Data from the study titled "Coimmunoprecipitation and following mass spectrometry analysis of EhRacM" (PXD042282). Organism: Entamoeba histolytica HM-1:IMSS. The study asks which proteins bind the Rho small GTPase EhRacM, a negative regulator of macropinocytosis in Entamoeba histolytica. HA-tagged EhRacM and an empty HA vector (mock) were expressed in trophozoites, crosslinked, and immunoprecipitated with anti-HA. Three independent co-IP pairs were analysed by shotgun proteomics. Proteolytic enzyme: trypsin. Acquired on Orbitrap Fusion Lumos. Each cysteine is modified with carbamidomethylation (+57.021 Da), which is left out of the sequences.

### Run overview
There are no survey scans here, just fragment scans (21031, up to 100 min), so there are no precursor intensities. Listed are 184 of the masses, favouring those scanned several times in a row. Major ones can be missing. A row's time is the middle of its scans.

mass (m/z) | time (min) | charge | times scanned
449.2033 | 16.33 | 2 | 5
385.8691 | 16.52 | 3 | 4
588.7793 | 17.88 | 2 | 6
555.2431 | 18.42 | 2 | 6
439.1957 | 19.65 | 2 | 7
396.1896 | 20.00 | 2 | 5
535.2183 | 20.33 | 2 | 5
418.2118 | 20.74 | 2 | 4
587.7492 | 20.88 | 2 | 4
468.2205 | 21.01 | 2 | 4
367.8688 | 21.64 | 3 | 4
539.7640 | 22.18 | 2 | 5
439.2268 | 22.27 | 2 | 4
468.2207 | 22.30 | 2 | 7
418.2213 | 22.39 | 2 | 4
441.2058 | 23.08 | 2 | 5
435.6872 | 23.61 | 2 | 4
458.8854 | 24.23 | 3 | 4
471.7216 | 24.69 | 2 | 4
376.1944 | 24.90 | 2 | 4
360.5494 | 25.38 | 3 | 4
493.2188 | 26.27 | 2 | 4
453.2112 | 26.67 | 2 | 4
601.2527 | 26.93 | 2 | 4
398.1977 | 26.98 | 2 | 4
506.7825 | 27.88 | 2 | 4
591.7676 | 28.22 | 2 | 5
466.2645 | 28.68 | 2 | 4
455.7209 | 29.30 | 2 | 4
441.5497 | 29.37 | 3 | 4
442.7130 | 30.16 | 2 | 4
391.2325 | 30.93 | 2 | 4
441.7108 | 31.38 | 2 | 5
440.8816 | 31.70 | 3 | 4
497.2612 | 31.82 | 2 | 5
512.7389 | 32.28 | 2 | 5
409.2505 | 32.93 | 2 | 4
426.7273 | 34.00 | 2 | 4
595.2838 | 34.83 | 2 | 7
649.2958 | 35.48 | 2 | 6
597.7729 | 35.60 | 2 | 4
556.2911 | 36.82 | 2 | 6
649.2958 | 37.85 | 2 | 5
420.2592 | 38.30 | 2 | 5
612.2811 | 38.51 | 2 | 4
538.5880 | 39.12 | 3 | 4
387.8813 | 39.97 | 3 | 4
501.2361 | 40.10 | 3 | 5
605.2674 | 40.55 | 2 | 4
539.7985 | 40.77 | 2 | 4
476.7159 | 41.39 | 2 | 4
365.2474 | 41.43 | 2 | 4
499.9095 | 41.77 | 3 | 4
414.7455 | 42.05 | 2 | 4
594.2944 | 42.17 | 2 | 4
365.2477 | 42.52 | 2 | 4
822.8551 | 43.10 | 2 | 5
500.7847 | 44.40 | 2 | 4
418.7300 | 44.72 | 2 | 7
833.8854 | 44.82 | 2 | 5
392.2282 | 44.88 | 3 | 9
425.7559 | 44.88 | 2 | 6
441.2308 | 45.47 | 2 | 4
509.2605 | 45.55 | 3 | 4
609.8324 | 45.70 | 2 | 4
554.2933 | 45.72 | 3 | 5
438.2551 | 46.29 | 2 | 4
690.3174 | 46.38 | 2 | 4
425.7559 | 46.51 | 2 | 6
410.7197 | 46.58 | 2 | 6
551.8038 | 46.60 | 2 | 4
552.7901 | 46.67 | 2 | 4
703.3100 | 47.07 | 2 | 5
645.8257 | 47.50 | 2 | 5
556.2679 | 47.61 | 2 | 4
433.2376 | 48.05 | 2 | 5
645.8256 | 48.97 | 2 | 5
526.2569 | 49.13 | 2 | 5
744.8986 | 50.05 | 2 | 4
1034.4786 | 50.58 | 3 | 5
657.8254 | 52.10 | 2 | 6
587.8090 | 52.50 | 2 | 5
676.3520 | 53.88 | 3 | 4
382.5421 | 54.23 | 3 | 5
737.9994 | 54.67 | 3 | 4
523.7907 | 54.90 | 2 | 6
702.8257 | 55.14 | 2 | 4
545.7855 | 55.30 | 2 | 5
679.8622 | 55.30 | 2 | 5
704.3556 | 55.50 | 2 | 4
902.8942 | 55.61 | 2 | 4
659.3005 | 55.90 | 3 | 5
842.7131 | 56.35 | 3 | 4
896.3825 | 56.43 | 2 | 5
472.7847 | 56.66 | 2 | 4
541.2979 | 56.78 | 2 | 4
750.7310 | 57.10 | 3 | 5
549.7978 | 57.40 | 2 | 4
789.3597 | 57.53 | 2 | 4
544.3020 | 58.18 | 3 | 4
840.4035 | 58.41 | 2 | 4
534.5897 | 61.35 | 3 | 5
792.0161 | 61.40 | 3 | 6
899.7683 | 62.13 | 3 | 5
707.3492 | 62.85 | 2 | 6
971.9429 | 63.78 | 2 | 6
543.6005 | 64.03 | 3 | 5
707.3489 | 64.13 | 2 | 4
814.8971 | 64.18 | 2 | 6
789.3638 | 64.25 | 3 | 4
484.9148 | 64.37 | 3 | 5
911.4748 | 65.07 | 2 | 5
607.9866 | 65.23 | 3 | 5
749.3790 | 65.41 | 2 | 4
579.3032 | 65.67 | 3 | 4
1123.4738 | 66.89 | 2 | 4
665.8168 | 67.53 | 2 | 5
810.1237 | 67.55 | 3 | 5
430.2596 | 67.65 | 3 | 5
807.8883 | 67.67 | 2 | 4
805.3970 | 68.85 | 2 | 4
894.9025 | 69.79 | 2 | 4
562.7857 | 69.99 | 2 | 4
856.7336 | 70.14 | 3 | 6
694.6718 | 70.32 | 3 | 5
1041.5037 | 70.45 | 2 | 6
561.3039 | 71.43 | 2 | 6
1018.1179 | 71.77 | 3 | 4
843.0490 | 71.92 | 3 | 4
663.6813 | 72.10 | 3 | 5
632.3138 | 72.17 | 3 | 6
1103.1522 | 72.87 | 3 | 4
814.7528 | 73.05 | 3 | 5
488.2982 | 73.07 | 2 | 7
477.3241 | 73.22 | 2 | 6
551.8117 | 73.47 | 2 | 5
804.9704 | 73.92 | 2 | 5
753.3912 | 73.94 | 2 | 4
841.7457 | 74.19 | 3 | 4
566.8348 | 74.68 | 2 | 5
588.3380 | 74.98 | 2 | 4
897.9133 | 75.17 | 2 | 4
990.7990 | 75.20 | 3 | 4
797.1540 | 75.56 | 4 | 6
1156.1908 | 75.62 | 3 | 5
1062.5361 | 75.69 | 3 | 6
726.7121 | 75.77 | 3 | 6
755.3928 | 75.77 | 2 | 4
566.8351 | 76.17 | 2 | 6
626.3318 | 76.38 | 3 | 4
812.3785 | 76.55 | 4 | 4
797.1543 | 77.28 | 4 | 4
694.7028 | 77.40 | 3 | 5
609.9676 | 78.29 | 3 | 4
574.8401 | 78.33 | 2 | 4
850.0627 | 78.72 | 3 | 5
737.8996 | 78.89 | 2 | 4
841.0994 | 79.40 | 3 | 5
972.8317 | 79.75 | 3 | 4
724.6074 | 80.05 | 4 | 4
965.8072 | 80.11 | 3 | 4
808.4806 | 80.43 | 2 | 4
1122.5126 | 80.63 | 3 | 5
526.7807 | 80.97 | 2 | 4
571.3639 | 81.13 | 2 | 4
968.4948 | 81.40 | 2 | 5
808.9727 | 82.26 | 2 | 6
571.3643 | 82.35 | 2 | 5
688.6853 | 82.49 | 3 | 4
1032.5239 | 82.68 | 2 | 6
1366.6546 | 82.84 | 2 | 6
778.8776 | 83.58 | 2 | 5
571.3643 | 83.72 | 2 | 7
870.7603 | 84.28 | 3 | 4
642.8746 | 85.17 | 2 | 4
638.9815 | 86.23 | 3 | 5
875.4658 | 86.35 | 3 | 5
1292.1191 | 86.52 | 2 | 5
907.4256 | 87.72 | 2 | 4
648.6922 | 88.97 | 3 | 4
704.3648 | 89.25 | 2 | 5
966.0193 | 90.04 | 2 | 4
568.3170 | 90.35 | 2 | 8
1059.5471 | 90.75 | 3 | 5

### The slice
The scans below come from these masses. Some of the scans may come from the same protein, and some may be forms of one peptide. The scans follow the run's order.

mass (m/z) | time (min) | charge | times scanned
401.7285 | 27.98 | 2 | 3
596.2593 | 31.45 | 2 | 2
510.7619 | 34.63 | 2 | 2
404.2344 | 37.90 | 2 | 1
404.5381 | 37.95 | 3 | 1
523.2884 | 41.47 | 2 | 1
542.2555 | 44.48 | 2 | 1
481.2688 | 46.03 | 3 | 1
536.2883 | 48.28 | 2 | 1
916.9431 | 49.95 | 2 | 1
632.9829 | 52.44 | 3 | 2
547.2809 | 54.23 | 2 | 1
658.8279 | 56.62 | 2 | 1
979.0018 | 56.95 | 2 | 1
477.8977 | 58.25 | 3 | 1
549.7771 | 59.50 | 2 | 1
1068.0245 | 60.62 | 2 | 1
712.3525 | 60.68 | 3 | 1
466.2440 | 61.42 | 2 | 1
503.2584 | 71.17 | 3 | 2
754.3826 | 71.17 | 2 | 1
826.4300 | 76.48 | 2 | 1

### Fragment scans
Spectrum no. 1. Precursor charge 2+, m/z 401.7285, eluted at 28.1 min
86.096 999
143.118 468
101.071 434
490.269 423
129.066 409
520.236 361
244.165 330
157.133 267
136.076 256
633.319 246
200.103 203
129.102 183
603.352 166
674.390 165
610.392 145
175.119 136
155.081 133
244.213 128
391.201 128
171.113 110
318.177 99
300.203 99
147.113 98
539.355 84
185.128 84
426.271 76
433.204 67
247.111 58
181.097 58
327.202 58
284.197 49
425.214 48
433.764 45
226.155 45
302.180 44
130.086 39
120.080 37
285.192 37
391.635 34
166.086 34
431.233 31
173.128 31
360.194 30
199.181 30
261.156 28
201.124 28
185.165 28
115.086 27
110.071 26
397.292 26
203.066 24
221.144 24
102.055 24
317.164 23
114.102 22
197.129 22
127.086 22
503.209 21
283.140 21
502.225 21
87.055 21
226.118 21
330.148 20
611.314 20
ID: GAAIVM(+15.99)PK, 99%
Protein: F-actin-capping protein subunit alpha (EHI_033740, C4M3N6)
Marked peaks: 86.096 Imm-L/I; 101.071 a2; 129.066 b2; 129.102 y1-18; 130.086 y1-17; 147.113 y1; 157.133 internal AI-28; 185.128 internal AI; 200.103 b3; 226.155 y2-18; 244.165 y2; 247.111 internal VM(+15.99); 284.197 internal AIV; 302.180 y5^2; 327.202 y3-64; 360.194 internal IVM(+15.99); 391.201 y3; 426.271 y4-64; 431.233 internal AIVM(+15.99); 490.269 y4; 539.355 y5-64; 603.352 y5; 610.392 y6-64; 674.390 y6

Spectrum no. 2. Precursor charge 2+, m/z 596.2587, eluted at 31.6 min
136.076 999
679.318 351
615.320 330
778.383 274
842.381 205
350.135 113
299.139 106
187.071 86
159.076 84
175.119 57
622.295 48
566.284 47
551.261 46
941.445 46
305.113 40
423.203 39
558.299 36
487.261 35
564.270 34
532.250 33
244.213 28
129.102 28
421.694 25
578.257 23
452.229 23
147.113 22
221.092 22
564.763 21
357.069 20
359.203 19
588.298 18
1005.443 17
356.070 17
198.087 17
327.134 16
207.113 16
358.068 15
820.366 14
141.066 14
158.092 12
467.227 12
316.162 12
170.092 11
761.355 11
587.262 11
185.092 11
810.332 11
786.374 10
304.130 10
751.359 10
ID: DAYYGAQTM(+15.99)R, 99%
Protein: fumarate hydratase (EHI_150390, C4M220)
Marked peaks: 136.076 Imm-Y; 158.092 y1-17; 159.076 a2; 175.119 y1; 187.071 b2; 221.092 internal YG; 299.139 internal YY-28; 327.134 internal YY; 350.135 b3; 359.203 y3-64; 421.694 y7^2; 423.203 y3; 487.261 y4-64; 551.261 y4; 558.299 y5-64; 615.320 y6-64; 622.295 y5; 679.318 y6; 778.383 y7-64; 842.381 y7; 941.445 y8-64; 1005.443 y8

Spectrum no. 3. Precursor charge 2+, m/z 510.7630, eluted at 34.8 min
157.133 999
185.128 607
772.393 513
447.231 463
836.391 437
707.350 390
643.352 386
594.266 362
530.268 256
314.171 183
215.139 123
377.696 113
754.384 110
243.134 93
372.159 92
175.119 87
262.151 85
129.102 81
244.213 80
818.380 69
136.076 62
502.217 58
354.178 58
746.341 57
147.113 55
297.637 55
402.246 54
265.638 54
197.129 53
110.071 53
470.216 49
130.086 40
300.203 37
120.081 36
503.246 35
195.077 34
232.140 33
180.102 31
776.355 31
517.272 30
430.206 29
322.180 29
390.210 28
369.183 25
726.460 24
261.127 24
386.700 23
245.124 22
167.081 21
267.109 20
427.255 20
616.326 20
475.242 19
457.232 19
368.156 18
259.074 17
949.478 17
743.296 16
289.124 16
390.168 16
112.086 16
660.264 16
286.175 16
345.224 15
ID: ALELM(+15.99)GQSR, 99%
Protein: fumarate hydratase (EHI_150390, C4M220)
Marked peaks: 112.086 Imm-R-17; 157.133 a2; 175.119 y1; 185.128 b2; 215.139 internal LE-28; 243.134 internal LE; 245.124 y2-17; 261.127 internal LM(+15.99); 262.151 y2; 265.638 y5-64^2; 286.175 a3; 289.124 y5-17^2; 297.637 y5^2; 314.171 b3; 322.180 y6-64^2; 354.178 y6^2; 372.159 internal ELM(+15.99)-18; 390.168 internal ELM(+15.99); 390.210 y3; 427.255 b4; 430.206 y4-17; 447.231 y4; 475.242 y8^2; 530.268 y5-64; 594.266 y5; 643.352 y6-64; 707.350 y6; 772.393 y7-64; 818.380 y7-18; 836.391 y7; 949.478 y8

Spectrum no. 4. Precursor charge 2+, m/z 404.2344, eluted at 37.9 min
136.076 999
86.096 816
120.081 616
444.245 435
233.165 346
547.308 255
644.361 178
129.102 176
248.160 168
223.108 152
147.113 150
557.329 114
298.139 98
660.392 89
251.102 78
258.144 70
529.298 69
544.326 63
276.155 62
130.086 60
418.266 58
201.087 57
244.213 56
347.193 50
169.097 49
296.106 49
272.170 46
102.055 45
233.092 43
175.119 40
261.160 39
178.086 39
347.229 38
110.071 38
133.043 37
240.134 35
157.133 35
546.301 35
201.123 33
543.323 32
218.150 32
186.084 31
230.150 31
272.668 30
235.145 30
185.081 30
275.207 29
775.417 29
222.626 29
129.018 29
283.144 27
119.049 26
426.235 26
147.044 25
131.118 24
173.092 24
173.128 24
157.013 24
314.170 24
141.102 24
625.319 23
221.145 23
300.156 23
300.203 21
ID: FIEAVTK, 99%
Protein: fumarate hydratase (EHI_150390, C4M220)
Marked peaks: 86.096 Imm-L/I; 102.055 Imm-E; 120.081 Imm-F; 129.102 y1-18; 130.086 y1-17; 147.113 y1; 173.092 internal EA-28; 201.087 internal EA; 201.123 y4-17^2; 230.150 y2-18; 233.165 a2; 248.160 y2; 261.160 b2; 300.156 internal EAV; 314.170 internal IEA; 347.229 y3; 418.266 y4; 529.298 y5-18; 547.308 y5; 660.392 y6
Probably mixed in: YSLPAEK, 2+, precursor 404.22. Ions: 251.102 b2; 276.155 y2; 347.193 y3; 444.245 y4; 557.329 y5; 644.361 y6

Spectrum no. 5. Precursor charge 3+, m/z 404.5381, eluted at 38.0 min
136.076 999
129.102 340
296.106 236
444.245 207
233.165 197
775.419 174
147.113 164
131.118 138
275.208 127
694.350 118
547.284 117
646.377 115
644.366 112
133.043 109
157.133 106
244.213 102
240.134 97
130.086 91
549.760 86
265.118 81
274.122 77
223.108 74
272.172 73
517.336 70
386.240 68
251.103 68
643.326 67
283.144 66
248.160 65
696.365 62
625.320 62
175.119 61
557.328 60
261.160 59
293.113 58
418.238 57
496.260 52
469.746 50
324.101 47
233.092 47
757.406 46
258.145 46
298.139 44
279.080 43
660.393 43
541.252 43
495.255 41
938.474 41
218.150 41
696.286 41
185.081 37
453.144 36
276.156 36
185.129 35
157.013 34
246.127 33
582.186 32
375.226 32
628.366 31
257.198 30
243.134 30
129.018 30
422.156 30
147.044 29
ID: LCYEEIEKK, 99%
Protein: fumarate hydratase (EHI_150390, C4M220)
Marked peaks: 129.102 y1-18; 130.086 y1-17; 133.043 Imm-C(cam); 136.076 Imm-Y; 147.113 y1; 246.127 a2; 257.198 y2-18; 274.122 b2; 275.208 y2; 386.240 y3-18; 422.156 internal YEE; 453.144 internal CYE; 469.746 y7^2; 517.336 y4; 541.252 y8-17^2; 549.760 y8^2; 582.186 internal CYEE; 628.366 y5-18; 646.377 y5; 757.406 y6-18; 775.419 y6; 938.474 y7

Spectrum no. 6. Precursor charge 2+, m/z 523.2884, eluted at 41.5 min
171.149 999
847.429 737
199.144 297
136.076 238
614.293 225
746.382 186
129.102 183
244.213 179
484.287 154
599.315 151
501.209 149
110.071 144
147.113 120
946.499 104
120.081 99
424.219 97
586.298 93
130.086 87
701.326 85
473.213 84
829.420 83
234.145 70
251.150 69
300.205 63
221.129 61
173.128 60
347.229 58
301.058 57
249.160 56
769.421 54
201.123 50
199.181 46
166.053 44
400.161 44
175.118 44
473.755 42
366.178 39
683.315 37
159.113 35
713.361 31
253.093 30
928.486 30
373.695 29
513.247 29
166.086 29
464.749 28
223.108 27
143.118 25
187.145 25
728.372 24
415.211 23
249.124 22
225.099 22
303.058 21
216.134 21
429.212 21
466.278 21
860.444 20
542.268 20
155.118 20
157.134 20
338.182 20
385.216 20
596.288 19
ID: VVTFDHLSK, 99%
Protein: F-actin-capping protein subunit alpha (EHI_033740, C4M3N6)
Marked peaks: 110.071 Imm-H; 120.081 Imm-F; 129.102 y1-18; 130.086 y1-17; 147.113 y1; 171.149 a2; 173.128 internal VT-28; 199.144 b2; 201.123 internal VT; 216.134 y2-18; 221.129 internal TF-28; 225.099 internal DH-28; 234.145 y2; 249.124 internal TF; 251.150 internal HL; 253.093 internal DH; 338.182 internal HLS; 347.229 y3; 366.178 internal DHL; 373.695 y6^2; 400.161 internal FDH; 415.211 y7-18^2; 424.219 y7^2; 464.749 y8-18^2; 466.278 y4-18; 473.755 y8^2; 484.287 y4; 501.209 internal TFDH; 513.247 internal FDHL; 599.315 y5; 728.372 y6-18; 746.382 y6; 829.420 y7-18; 847.429 y7; 928.486 y8-18; 946.499 y8

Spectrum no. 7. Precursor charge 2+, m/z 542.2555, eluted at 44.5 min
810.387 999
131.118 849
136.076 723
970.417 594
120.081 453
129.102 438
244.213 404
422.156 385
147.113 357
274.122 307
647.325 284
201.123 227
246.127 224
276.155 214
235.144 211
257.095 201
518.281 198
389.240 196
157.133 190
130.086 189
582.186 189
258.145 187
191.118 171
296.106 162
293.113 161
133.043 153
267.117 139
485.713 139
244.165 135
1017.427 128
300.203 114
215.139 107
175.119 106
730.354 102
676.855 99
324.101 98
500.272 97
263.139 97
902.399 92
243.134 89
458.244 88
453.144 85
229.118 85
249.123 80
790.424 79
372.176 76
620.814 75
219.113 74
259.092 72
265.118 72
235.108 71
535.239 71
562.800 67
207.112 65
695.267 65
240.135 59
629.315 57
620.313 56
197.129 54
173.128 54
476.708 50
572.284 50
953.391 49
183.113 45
Compared with scan 5, this peptide measures about 128.10 Da lighter. The peaks in common include scan 5's b2 and y1. Shifted by that mass, divided by the ion's charge: that scan's y4 to 389.240 (y3 here), y5 to 518.281 (y4 here), y6 to 647.325 (y5 here), y7 to 810.387 (y6 here), y8^2 to 485.713 (y7^2 here).
ID: LCYEEIEK, 99%
Protein: fumarate hydratase (EHI_150390, C4M220)
Marked peaks: 129.102 y1-18; 130.086 y1-17; 133.043 Imm-C(cam); 136.076 Imm-Y; 147.113 y1; 215.139 internal EI-28; 243.134 internal EI; 246.127 a2; 258.145 y2-18; 259.092 internal EE; 265.118 internal YE-28; 274.122 b2; 276.155 y2; 293.113 internal YE; 296.106 internal CY-28; 324.101 internal CY; 372.176 internal EEI; 389.240 y3; 422.156 internal YEE; 453.144 internal CYE; 476.708 y7-18^2; 485.713 y7^2; 500.272 y4-18; 518.281 y4; 535.239 internal YEEI; 582.186 internal CYEE; 629.315 y5-18; 647.325 y5; 695.267 b5; 810.387 y6; 953.391 y7-17; 970.417 y7

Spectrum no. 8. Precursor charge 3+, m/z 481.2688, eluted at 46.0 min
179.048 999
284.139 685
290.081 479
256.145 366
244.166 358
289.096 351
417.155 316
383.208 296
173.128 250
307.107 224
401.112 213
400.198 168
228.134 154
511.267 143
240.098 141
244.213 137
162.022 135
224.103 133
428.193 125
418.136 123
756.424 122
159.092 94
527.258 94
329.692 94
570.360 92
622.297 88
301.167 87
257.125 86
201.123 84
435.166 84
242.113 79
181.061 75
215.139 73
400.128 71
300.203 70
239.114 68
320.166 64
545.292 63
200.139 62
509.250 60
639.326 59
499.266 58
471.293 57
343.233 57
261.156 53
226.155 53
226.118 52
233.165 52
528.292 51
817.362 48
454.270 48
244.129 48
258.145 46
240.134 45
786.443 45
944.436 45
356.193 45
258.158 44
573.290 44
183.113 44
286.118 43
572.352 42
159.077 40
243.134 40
ID: LEKDSLGEVQVPK, 90%
Protein: fumarate hydratase (EHI_150390, C4M220)
Marked peaks: 215.139 a2; 226.155 y2-18; 243.134 b2; 244.166 y2; 343.233 y3; 454.270 y4-17; 471.293 y4; 545.292 a5; 570.360 y5; 573.290 b5; 756.424 y7

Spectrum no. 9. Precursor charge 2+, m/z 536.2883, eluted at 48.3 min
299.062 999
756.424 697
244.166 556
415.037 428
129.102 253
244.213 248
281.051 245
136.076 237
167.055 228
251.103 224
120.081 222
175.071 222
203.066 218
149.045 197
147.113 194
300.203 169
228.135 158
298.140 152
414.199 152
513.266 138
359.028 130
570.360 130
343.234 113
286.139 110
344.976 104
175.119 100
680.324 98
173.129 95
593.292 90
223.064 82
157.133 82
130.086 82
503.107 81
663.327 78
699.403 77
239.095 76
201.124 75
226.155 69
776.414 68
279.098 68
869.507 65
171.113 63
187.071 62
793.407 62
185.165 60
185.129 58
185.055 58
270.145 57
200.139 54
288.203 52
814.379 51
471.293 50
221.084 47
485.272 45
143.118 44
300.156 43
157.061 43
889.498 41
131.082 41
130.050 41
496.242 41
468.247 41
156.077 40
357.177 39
Compared with scan 8, this peptide measures about 370.22 Da lighter. Shared peaks include that scan's y2, y3, y4, y5 and y7. Moved by the same mass: that scan's b5 to 203.066 (b2 here).
ID: DSLGEVQVPK, 99%
Protein: fumarate hydratase (EHI_150390, C4M220)
Marked peaks: 129.102 y1-18; 130.086 y1-17; 147.113 y1; 175.071 a2; 185.055 b2-18; 203.066 b2; 226.155 y2-18; 244.166 y2; 286.139 internal GEV; 298.140 b3-18; 300.156 internal LGE; 343.234 y3; 357.177 internal EVQ; 414.199 internal GEVQ; 471.293 y4; 570.360 y5; 699.403 y6; 756.424 y7; 869.507 y8

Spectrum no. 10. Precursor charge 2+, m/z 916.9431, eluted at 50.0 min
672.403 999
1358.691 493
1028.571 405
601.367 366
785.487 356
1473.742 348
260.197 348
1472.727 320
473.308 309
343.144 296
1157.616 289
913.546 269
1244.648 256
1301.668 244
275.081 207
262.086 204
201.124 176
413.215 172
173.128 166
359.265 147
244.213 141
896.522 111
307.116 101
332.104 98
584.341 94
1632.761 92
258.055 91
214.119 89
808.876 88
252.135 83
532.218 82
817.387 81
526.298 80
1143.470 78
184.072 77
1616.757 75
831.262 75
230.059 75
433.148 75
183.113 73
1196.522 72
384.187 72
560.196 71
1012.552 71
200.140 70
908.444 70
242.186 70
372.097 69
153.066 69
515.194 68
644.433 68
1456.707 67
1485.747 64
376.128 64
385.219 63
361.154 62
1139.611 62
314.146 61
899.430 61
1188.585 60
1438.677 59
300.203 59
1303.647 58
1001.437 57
ID: VTCNGGSEDQIAQNVIK, 99%
Protein: F-actin-capping protein subunit alpha (EHI_033740, C4M3N6)
Marked peaks: 173.128 a2; 183.113 b2-18; 201.124 b2; 214.119 internal NV; 242.186 y2-18; 260.197 y2; 262.086 internal TC; 275.081 internal CN; 314.146 internal AQN; 332.104 internal CNG; 343.144 b3-18; 359.265 y3; 361.154 b3; 376.128 internal TCN; 413.215 internal AQNV; 433.148 internal TCNG; 473.308 y4; 515.194 b5-17; 532.218 b5; 584.341 y5-17; 601.367 y5; 672.403 y6; 785.487 y7; 896.522 y8-17; 913.546 y8; 1028.571 y9; 1139.611 y10-18; 1143.470 b11-18; 1157.616 y10; 1244.648 y11; 1301.668 y12; 1358.691 y13; 1472.727 y14; 1473.742 y14+i; 1632.761 y15

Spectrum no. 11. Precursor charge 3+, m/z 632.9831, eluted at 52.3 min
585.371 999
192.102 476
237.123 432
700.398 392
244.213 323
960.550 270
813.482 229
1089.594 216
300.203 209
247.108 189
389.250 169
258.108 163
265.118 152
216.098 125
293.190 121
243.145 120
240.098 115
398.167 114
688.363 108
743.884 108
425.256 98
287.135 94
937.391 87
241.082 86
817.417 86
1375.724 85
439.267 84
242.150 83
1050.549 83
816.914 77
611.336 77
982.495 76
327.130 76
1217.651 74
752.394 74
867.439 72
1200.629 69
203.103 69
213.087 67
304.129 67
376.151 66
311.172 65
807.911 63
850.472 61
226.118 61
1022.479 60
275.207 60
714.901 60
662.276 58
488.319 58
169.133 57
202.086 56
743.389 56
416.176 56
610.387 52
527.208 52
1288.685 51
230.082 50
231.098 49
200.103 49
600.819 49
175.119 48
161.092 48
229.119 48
ID: YTEQSAQEFIDPVNKK, 99%
Protein: F-actin-capping protein subunit alpha (EHI_033740, C4M3N6)
Marked peaks: 200.103 internal AQ; 203.103 internal TE-28; 213.087 internal DP; 216.098 internal QS; 229.119 internal ID; 231.098 internal TE; 237.123 a2; 240.098 internal EQ-18; 243.145 internal NK; 247.108 b2-18; 258.108 internal EQ; 265.118 b2; 275.207 y2; 287.135 internal QSA; 293.190 y5^2; 311.172 internal PVN; 376.151 b3-18; 389.250 y3; 416.176 internal EQSA; 439.267 internal PVNK; 488.319 y4; 585.371 y5; 600.819 y10-17^2; 662.276 b6-18; 688.363 y12^2; 700.398 y6; 743.389 y13-18^2; 743.884 y13-17^2; 752.394 y13^2; 807.911 y14-18^2; 813.482 y7; 816.914 y14^2; 817.417 y14^2+i; 867.439 y15^2; 937.391 b8; 960.550 y8; 1089.594 y9; 1200.629 y10-17; 1217.651 y10; 1288.685 y11; 1375.724 y12

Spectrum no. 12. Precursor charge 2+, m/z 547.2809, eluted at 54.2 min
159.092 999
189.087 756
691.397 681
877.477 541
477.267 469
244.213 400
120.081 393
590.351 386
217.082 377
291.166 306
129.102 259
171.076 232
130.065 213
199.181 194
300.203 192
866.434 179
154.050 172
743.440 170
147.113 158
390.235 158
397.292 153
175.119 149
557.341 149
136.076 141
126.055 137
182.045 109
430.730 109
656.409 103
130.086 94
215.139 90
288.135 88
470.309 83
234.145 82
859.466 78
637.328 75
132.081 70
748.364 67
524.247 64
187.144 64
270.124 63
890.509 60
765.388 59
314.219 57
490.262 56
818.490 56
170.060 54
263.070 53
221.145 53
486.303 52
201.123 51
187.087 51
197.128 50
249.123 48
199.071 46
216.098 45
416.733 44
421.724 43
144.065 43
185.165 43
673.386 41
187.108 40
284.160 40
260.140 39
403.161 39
ID: SEWTISVGSK, 99%
Protein: F-actin-capping protein subunit alpha (EHI_033740, C4M3N6)
Marked peaks: 129.102 y1-18; 130.086 y1-17; 147.113 y1; 159.092 Imm-W; 187.108 internal SV; 187.144 internal TI-28; 189.087 a2; 197.128 internal TI-18; 199.071 b2-18; 201.123 internal IS; 215.139 internal TI; 217.082 b2; 234.145 y2; 260.140 internal WT-28; 270.124 internal WT-18; 288.135 internal WT; 291.166 y3; 390.235 y4; 403.161 b3; 430.730 y8-17^2; 477.267 y5; 590.351 y6; 673.386 y7-18; 691.397 y7; 859.466 y8-18; 877.477 y8

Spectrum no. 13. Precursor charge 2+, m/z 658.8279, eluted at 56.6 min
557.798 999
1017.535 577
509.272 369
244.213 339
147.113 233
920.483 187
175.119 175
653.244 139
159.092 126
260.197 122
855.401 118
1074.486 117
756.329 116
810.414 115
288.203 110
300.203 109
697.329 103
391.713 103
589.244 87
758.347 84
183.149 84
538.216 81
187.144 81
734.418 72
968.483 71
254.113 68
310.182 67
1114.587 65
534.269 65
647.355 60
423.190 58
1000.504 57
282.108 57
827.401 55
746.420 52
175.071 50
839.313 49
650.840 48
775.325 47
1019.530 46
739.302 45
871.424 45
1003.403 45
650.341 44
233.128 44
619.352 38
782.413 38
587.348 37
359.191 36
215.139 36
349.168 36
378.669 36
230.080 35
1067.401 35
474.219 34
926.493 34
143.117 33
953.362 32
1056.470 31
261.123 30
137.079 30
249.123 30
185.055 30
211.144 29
ID: DSPPGEFNNVLK, 99%
Protein: F-actin-capping protein subunit alpha (EHI_033740, C4M3N6)
Marked peaks: 147.113 y1; 175.071 a2; 185.055 b2-18; 260.197 y2; 282.108 b3-18; 509.272 y9^2; 557.798 y10^2; 587.348 y5; 734.418 y6; 920.483 y8; 1000.504 y9-17; 1017.535 y9; 1114.587 y10
Probably mixed in: YPIEHGIVNNWDDM(+15.99)EK, 3+, precursor 659.30. Ions: 261.123 b2; 423.190 y3; 538.216 y4; 653.244 y5; 697.329 b6; 810.414 b7; 953.362 y7

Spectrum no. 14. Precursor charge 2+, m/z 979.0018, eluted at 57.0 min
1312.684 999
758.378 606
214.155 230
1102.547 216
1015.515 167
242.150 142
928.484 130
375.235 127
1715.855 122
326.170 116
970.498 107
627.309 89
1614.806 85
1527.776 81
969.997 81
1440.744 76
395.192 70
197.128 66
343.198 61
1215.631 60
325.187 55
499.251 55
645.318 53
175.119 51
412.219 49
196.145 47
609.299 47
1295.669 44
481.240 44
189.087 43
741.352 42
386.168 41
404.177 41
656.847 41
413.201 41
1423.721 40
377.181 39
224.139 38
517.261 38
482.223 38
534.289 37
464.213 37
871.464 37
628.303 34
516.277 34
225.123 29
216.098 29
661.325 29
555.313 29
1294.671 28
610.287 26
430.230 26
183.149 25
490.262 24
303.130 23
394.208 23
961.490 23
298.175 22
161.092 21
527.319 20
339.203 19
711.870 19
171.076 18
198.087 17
ID: QITSSQPLSSGLPGNDSLR, 99%
Protein: F-actin-capping protein subunit alpha (EHI_033740, C4M3N6)
Marked peaks: 161.092 internal TS-28; 171.076 internal TS-18; 175.119 y1; 189.087 internal TS; 198.087 internal SQ-18; 214.155 a2; 216.098 internal SQ; 224.139 b2-18; 225.123 b2-17; 242.150 b2; 298.175 internal PLS; 303.130 internal SSQ; 325.187 b3-18; 326.170 b3-17; 339.203 internal QPL; 343.198 b3; 375.235 y3; 404.177 internal TSSQ; 412.219 b4-18; 413.201 b4-17; 430.230 b4; 490.262 y4; 499.251 b5-18; 517.261 b5; 555.313 internal PLSSGL; 627.309 b6-18; 645.318 b6; 656.847 y13^2; 661.325 y6; 711.870 y14-18^2; 741.352 y7-17; 758.378 y7; 871.464 y8; 928.484 y9; 969.997 precursor-18^2; 970.498 precursor-17^2; 1015.515 y10; 1102.547 y11; 1215.631 y12; 1294.671 y13-18; 1295.669 y13-17; 1312.684 y13; 1423.721 y14-17; 1440.744 y14; 1527.776 y15; 1614.806 y16; 1715.855 y17

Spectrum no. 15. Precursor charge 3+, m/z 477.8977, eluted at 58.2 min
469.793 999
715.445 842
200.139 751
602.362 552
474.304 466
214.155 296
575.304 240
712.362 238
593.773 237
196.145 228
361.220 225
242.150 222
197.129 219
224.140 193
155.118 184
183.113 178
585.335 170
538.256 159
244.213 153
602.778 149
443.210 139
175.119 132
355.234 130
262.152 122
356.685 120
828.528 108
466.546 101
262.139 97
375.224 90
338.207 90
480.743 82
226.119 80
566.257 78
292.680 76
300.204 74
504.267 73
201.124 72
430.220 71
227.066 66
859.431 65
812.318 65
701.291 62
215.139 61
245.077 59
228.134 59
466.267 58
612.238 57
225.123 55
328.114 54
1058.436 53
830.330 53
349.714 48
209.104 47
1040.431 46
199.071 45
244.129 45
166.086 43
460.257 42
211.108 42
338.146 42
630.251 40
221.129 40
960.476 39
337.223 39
ID: NIEDTFHAELDK, 99%
Protein: F-actin-capping protein subunit alpha (EHI_033740, C4M3N6)
Marked peaks: 200.139 a2; 211.108 b2-17; 228.134 b2; 244.129 y2-18; 262.139 y2; 338.146 internal HAE; 356.685 y6^2; 375.224 y3; 430.220 y7^2; 480.743 y8^2; 504.267 y4; 538.256 y9^2; 575.304 y5; 593.773 y10-18^2; 602.778 y10^2; 712.362 y6; 859.431 y7; 960.476 y8; 1040.431 b9-17
Probably mixed in: QLLQLVSR, 2+, precursor 478.80. Ions: 175.119 y1; 242.150 b2; 262.152 y2; 355.234 b3; 361.220 y3; 474.304 y4; 602.362 y5; 715.445 y6; 828.528 y7

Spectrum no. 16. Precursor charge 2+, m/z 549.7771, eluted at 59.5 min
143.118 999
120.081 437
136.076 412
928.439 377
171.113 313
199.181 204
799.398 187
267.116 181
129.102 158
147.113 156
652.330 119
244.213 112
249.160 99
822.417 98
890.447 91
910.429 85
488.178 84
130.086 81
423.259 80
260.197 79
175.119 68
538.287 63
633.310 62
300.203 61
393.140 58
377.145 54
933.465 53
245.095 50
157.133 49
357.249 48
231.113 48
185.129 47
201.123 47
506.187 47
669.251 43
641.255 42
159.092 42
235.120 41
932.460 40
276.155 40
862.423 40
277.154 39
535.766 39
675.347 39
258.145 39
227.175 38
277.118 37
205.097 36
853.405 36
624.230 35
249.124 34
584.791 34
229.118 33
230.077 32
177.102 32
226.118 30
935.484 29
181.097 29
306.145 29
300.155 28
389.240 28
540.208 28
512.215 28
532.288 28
ID: AVEFNDYLK, 99%
Protein: fumarate hydratase (EHI_150390, C4M220)
Marked peaks: 120.081 Imm-F; 129.102 y1-18; 130.086 y1-17; 136.076 Imm-Y; 143.118 a2; 147.113 y1; 171.113 b2; 201.123 internal VE-28; 229.118 internal VE; 230.077 internal ND; 249.124 internal EF-28; 249.160 internal YL-28; 260.197 y2; 277.118 internal EF; 277.154 internal YL; 300.155 b3; 377.145 internal FND; 393.140 internal NDY; 423.259 y3; 506.187 internal EFND; 538.287 y4; 540.208 internal FNDY; 652.330 y5; 799.398 y6; 910.429 y7-18; 928.439 y7

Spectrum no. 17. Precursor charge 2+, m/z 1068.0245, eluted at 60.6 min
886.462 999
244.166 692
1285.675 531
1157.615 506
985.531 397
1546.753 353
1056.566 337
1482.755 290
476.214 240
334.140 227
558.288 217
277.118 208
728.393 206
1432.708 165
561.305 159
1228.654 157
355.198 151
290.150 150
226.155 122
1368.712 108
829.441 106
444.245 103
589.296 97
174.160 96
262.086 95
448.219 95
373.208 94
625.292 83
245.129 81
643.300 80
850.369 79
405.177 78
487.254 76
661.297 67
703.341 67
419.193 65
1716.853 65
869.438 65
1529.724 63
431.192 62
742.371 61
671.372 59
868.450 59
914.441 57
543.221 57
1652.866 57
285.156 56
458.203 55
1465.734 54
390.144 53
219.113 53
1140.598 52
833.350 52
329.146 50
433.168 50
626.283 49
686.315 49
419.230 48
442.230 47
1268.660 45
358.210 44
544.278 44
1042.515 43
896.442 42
ID: AAFEGINM(+15.99)GATAVGTGLNAEPK, 99%
Protein: fumarate hydratase (EHI_150390, C4M220)
Marked peaks: 219.113 internal AF; 226.155 y2-18; 244.166 y2; 262.086 internal NM(+15.99); 277.118 internal FE; 285.156 internal GIN; 290.150 b3; 334.140 internal FEG; 355.198 y3-18; 373.208 y3; 390.144 internal NM(+15.99)GA; 405.177 internal AFEG; 419.193 b4; 444.245 y4; 448.219 a5; 458.203 b5-18; 476.214 b5; 558.288 y5; 561.305 a6; 589.296 b6; 671.372 y6; 686.315 b7-17; 703.341 b7; 728.393 y7; 829.441 y8; 833.350 b8-17; 850.369 b8; 868.450 y9-18; 869.438 y9-17; 886.462 y9; 914.441 y19-18^2; 985.531 y10; 1056.566 y11; 1140.598 y12-17; 1157.615 y12; 1228.654 y13; 1285.675 y14; 1368.712 y15-64; 1432.708 y15; 1482.755 y16-64; 1529.724 y16-17; 1546.753 y16; 1652.866 y18-64; 1716.853 y18

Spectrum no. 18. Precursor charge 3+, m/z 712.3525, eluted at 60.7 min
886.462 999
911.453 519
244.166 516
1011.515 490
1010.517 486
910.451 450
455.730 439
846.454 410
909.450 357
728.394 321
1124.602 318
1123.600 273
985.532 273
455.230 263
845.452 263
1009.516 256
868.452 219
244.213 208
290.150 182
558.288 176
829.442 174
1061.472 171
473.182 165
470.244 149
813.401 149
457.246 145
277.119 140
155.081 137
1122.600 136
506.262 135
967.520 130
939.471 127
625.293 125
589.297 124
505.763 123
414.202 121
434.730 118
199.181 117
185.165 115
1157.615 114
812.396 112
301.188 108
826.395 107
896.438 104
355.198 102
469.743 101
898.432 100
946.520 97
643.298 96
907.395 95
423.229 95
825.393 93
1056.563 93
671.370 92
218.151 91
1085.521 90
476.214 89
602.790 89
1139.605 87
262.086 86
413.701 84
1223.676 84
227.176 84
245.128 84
Same neutral mass as scan 17, in a different charge state and at about the same time. Shared peaks include that scan's y5, y6, y7, y8, y9, y10, y11 and y12.
ID: AAFEGINM(+15.99)GATAVGTGLNAEPK, 99%
Protein: fumarate hydratase (EHI_150390, C4M220)
Marked peaks: 244.166 y2; 290.150 b3; 355.198 y3-18; 434.730 y9-18^2; 476.214 b5; 558.288 y5; 589.297 b6; 671.370 y6; 728.394 y7; 829.442 y8; 868.452 y9-18; 886.462 y9; 907.395 b9; 967.520 y10-18; 985.532 y10; 1056.563 y11; 1061.472 b11-18; 1139.605 y12-18; 1157.615 y12

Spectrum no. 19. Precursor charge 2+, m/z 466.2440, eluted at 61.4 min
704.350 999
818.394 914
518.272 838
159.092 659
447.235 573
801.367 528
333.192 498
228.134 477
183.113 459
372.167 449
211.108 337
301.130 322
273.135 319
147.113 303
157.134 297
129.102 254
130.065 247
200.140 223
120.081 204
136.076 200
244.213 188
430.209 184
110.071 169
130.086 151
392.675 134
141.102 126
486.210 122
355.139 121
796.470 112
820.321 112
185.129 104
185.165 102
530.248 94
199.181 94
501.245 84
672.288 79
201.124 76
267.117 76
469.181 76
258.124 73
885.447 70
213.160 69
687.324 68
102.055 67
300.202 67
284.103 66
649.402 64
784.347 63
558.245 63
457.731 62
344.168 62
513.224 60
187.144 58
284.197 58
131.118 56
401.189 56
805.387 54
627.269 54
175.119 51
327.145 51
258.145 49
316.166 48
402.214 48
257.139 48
ID: INWANWK, 99%
Protein: F-actin-capping protein subunit alpha (EHI_033740, C4M3N6)
Marked peaks: 129.102 y1-18; 130.086 y1-17; 147.113 y1; 159.092 Imm-W; 200.140 a2; 211.108 b2-17; 228.134 b2; 258.124 internal WA; 273.135 internal NW-28; 301.130 internal NW; 316.166 y2-17; 333.192 y2; 344.168 y5-17^2; 372.167 internal NWA; 401.189 y6-17^2; 430.209 y3-17; 447.235 y3; 457.731 precursor-17^2; 486.210 internal NWAN; 501.245 y4-17; 518.272 y4; 558.245 internal WANW; 687.324 y5-17; 704.350 y5; 801.367 y6-17; 818.394 y6

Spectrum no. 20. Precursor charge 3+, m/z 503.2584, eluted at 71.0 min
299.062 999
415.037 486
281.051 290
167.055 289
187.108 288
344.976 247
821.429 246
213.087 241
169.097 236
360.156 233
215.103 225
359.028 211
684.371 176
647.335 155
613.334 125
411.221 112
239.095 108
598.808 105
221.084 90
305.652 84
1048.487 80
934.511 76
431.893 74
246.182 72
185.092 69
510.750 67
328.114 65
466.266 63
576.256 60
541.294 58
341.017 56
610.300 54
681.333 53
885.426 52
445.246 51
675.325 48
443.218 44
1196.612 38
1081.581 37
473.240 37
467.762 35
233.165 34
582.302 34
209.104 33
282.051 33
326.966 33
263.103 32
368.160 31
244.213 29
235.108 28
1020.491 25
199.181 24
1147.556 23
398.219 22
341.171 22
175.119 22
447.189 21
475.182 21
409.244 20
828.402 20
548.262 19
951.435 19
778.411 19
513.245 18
ID: VDPDFIHAFGYVK, 99%
Protein: fumarate hydratase (EHI_150390, C4M220)
Marked peaks: 187.108 a2; 215.103 b2; 246.182 y2; 328.114 internal DPD; 360.156 internal PDF; 368.160 internal FGY; 398.219 internal FIH; 409.244 y3; 411.221 y7^2; 431.893 y11^3; 466.266 y4; 467.762 y8^2; 473.240 internal PDFI; 475.182 internal DPDF; 513.245 internal DFIH; 541.294 y9^2; 598.808 y10^2; 610.300 internal PDFIH; 613.334 y5; 647.335 y11^2; 681.333 b12^2; 684.371 y6; 821.429 y7; 934.511 y8; 1081.581 y9; 1196.612 y10

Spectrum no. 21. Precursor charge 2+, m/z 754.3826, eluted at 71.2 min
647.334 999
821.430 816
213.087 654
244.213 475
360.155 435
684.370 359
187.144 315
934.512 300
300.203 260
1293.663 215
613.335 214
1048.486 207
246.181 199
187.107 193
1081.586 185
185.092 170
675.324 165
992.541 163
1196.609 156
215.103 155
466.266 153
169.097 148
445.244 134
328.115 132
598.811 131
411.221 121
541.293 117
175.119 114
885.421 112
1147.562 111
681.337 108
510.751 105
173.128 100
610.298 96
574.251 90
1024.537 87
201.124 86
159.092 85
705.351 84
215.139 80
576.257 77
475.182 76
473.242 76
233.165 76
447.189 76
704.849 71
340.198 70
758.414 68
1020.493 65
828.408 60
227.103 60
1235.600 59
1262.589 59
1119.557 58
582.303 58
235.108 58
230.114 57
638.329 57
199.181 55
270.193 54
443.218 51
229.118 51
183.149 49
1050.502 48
Same neutral mass as scan 20, in a different charge state and at about the same time. Shared peaks include scan 20's y7, y7^2, y8, y9, y9^2, y10, y10^2 and y11^2.
ID: VDPDFIHAFGYVK, 99%
Protein: fumarate hydratase (EHI_150390, C4M220)
Marked peaks: 185.092 internal DP-28; 187.107 a2; 213.087 internal DP; 215.103 b2; 246.181 y2; 328.115 internal DPD; 360.155 internal PDF; 411.221 y7^2; 466.266 y4; 473.242 internal PDFI; 475.182 internal DPDF; 541.293 y9^2; 574.251 b5; 598.811 y10^2; 610.298 internal PDFIH; 613.335 y5; 638.329 y11-18^2; 647.334 y11^2; 681.337 b12^2; 684.370 y6; 704.849 y12^2; 705.351 y12^2+i; 821.430 y7; 934.512 y8; 1081.586 y9; 1196.609 y10; 1262.589 b11; 1293.663 y11

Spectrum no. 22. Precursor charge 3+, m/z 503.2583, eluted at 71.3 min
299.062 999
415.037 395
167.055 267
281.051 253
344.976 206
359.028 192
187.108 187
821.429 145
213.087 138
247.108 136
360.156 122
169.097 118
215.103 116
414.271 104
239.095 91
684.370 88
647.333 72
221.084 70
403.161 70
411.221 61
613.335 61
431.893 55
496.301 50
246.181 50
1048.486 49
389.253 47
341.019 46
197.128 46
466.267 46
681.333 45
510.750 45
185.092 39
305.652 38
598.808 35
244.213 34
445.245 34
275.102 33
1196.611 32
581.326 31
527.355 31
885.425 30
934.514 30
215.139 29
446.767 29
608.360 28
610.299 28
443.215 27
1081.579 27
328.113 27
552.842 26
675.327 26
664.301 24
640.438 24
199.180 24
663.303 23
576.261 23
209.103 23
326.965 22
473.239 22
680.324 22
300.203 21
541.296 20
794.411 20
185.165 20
The same precursor as scan 20 and at about the same time. Shared peaks include scan 20's y7^2, y8, y9, y9^2, y10, y10^2, y11^2 and y11^3.
ID: VDPDFIHAFGYVK, 99%
Protein: fumarate hydratase (EHI_150390, C4M220)
Marked peaks: 187.108 a2; 215.103 b2; 246.181 y2; 411.221 y7^2; 431.893 y11^3; 466.267 y4; 541.296 y9^2; 598.808 y10^2; 613.335 y5; 647.333 y11^2; 681.333 b12^2; 684.370 y6; 821.429 y7; 934.514 y8; 1081.579 y9; 1196.611 y10

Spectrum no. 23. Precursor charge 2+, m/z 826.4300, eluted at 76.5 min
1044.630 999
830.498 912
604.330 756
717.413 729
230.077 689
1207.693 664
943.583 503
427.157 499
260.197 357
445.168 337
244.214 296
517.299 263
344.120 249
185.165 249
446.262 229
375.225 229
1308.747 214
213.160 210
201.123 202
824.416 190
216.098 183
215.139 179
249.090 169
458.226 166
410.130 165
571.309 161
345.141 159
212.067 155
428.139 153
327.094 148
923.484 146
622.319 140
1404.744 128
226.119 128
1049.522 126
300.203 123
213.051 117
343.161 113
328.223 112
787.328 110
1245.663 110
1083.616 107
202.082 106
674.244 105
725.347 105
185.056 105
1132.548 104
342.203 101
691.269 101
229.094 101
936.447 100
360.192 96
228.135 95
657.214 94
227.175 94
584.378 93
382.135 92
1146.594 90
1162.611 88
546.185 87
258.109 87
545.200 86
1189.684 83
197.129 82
ID: DNNTYTIIISAADLK, 99%
Protein: F-actin-capping protein subunit alpha (EHI_033740, C4M3N6)
Marked peaks: 197.129 internal TI-18; 201.123 internal IS; 202.082 a2; 212.067 b2-18; 213.051 b2-17; 215.139 internal TI; 216.098 internal NT; 227.175 internal II; 229.094 internal NN; 230.077 b2; 258.109 internal AAD; 260.197 y2; 327.094 b3-17; 328.223 internal TII; 344.120 b3; 345.141 internal SAAD; 375.225 y3; 427.157 b4-18; 428.139 b4-17; 445.168 b4; 446.262 y4; 517.299 y5; 604.330 y6; 691.269 b6-18; 717.413 y7; 830.498 y8; 943.583 y9; 1044.630 y10; 1189.684 y11-18; 1207.693 y11; 1308.747 y12
Probably mixed in: TM(+15.99)LELINQLDGFDK, 2+, precursor 826.91. Ions: 249.090 b2; 936.447 y8; 1049.522 y9; 1162.611 y10; 1404.744 y12

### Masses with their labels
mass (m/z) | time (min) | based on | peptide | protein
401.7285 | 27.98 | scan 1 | GAAIVM(+15.99)PK | F-actin-capping protein subunit alpha (C4M3N6)
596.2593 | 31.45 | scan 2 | DAYYGAQTM(+15.99)R | fumarate hydratase (C4M220)
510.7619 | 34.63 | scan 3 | ALELM(+15.99)GQSR | fumarate hydratase (C4M220)
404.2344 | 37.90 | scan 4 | FIEAVTK | fumarate hydratase (C4M220)
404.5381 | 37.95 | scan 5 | LCYEEIEKK | fumarate hydratase (C4M220)
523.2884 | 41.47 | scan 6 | VVTFDHLSK | F-actin-capping protein subunit alpha (C4M3N6)
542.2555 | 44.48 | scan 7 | LCYEEIEK | fumarate hydratase (C4M220)
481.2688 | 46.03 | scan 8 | LEKDSLGEVQVPK | fumarate hydratase (C4M220)
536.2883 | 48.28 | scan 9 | DSLGEVQVPK | fumarate hydratase (C4M220)
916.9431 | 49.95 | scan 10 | VTCNGGSEDQIAQNVIK | F-actin-capping protein subunit alpha (C4M3N6)
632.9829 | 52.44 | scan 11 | YTEQSAQEFIDPVNKK | F-actin-capping protein subunit alpha (C4M3N6)
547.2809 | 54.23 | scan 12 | SEWTISVGSK | F-actin-capping protein subunit alpha (C4M3N6)
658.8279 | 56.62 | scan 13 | DSPPGEFNNVLK | F-actin-capping protein subunit alpha (C4M3N6)
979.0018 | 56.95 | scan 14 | QITSSQPLSSGLPGNDSLR | F-actin-capping protein subunit alpha (C4M3N6)
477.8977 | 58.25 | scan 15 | NIEDTFHAELDK | F-actin-capping protein subunit alpha (C4M3N6)
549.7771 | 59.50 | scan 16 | AVEFNDYLK | fumarate hydratase (C4M220)
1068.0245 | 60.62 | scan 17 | AAFEGINM(+15.99)GATAVGTGLNAEPK | fumarate hydratase (C4M220)
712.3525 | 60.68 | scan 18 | AAFEGINM(+15.99)GATAVGTGLNAEPK | fumarate hydratase (C4M220)
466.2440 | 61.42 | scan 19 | INWANWK | F-actin-capping protein subunit alpha (C4M3N6)
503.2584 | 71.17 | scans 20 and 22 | VDPDFIHAFGYVK | fumarate hydratase (C4M220)
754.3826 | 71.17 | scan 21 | VDPDFIHAFGYVK | fumarate hydratase (C4M220)
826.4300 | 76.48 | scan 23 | DNNTYTIIISAADLK | F-actin-capping protein subunit alpha (C4M3N6)

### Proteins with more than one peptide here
- Scans 1, 6, 10, 11, 12, 13, 14, 15, 19 and 23: 10 peptides of F-actin-capping protein subunit alpha (EHI_033740, C4M3N6). These scans cover residues 17-28, 71-114, 132-154, 165-174, 203-219, 223-234 and 258-264 of its 270 residues.
- Scans 2, 3, 4, 5, 7, 8, 9, 16, 17, 18, 20, 21 and 22: 10 peptides of fumarate hydratase (EHI_150390, C4M220). These scans cover residues 5-27, 39-51, 113-121, 164-181 and 218-246 of its 472 residues.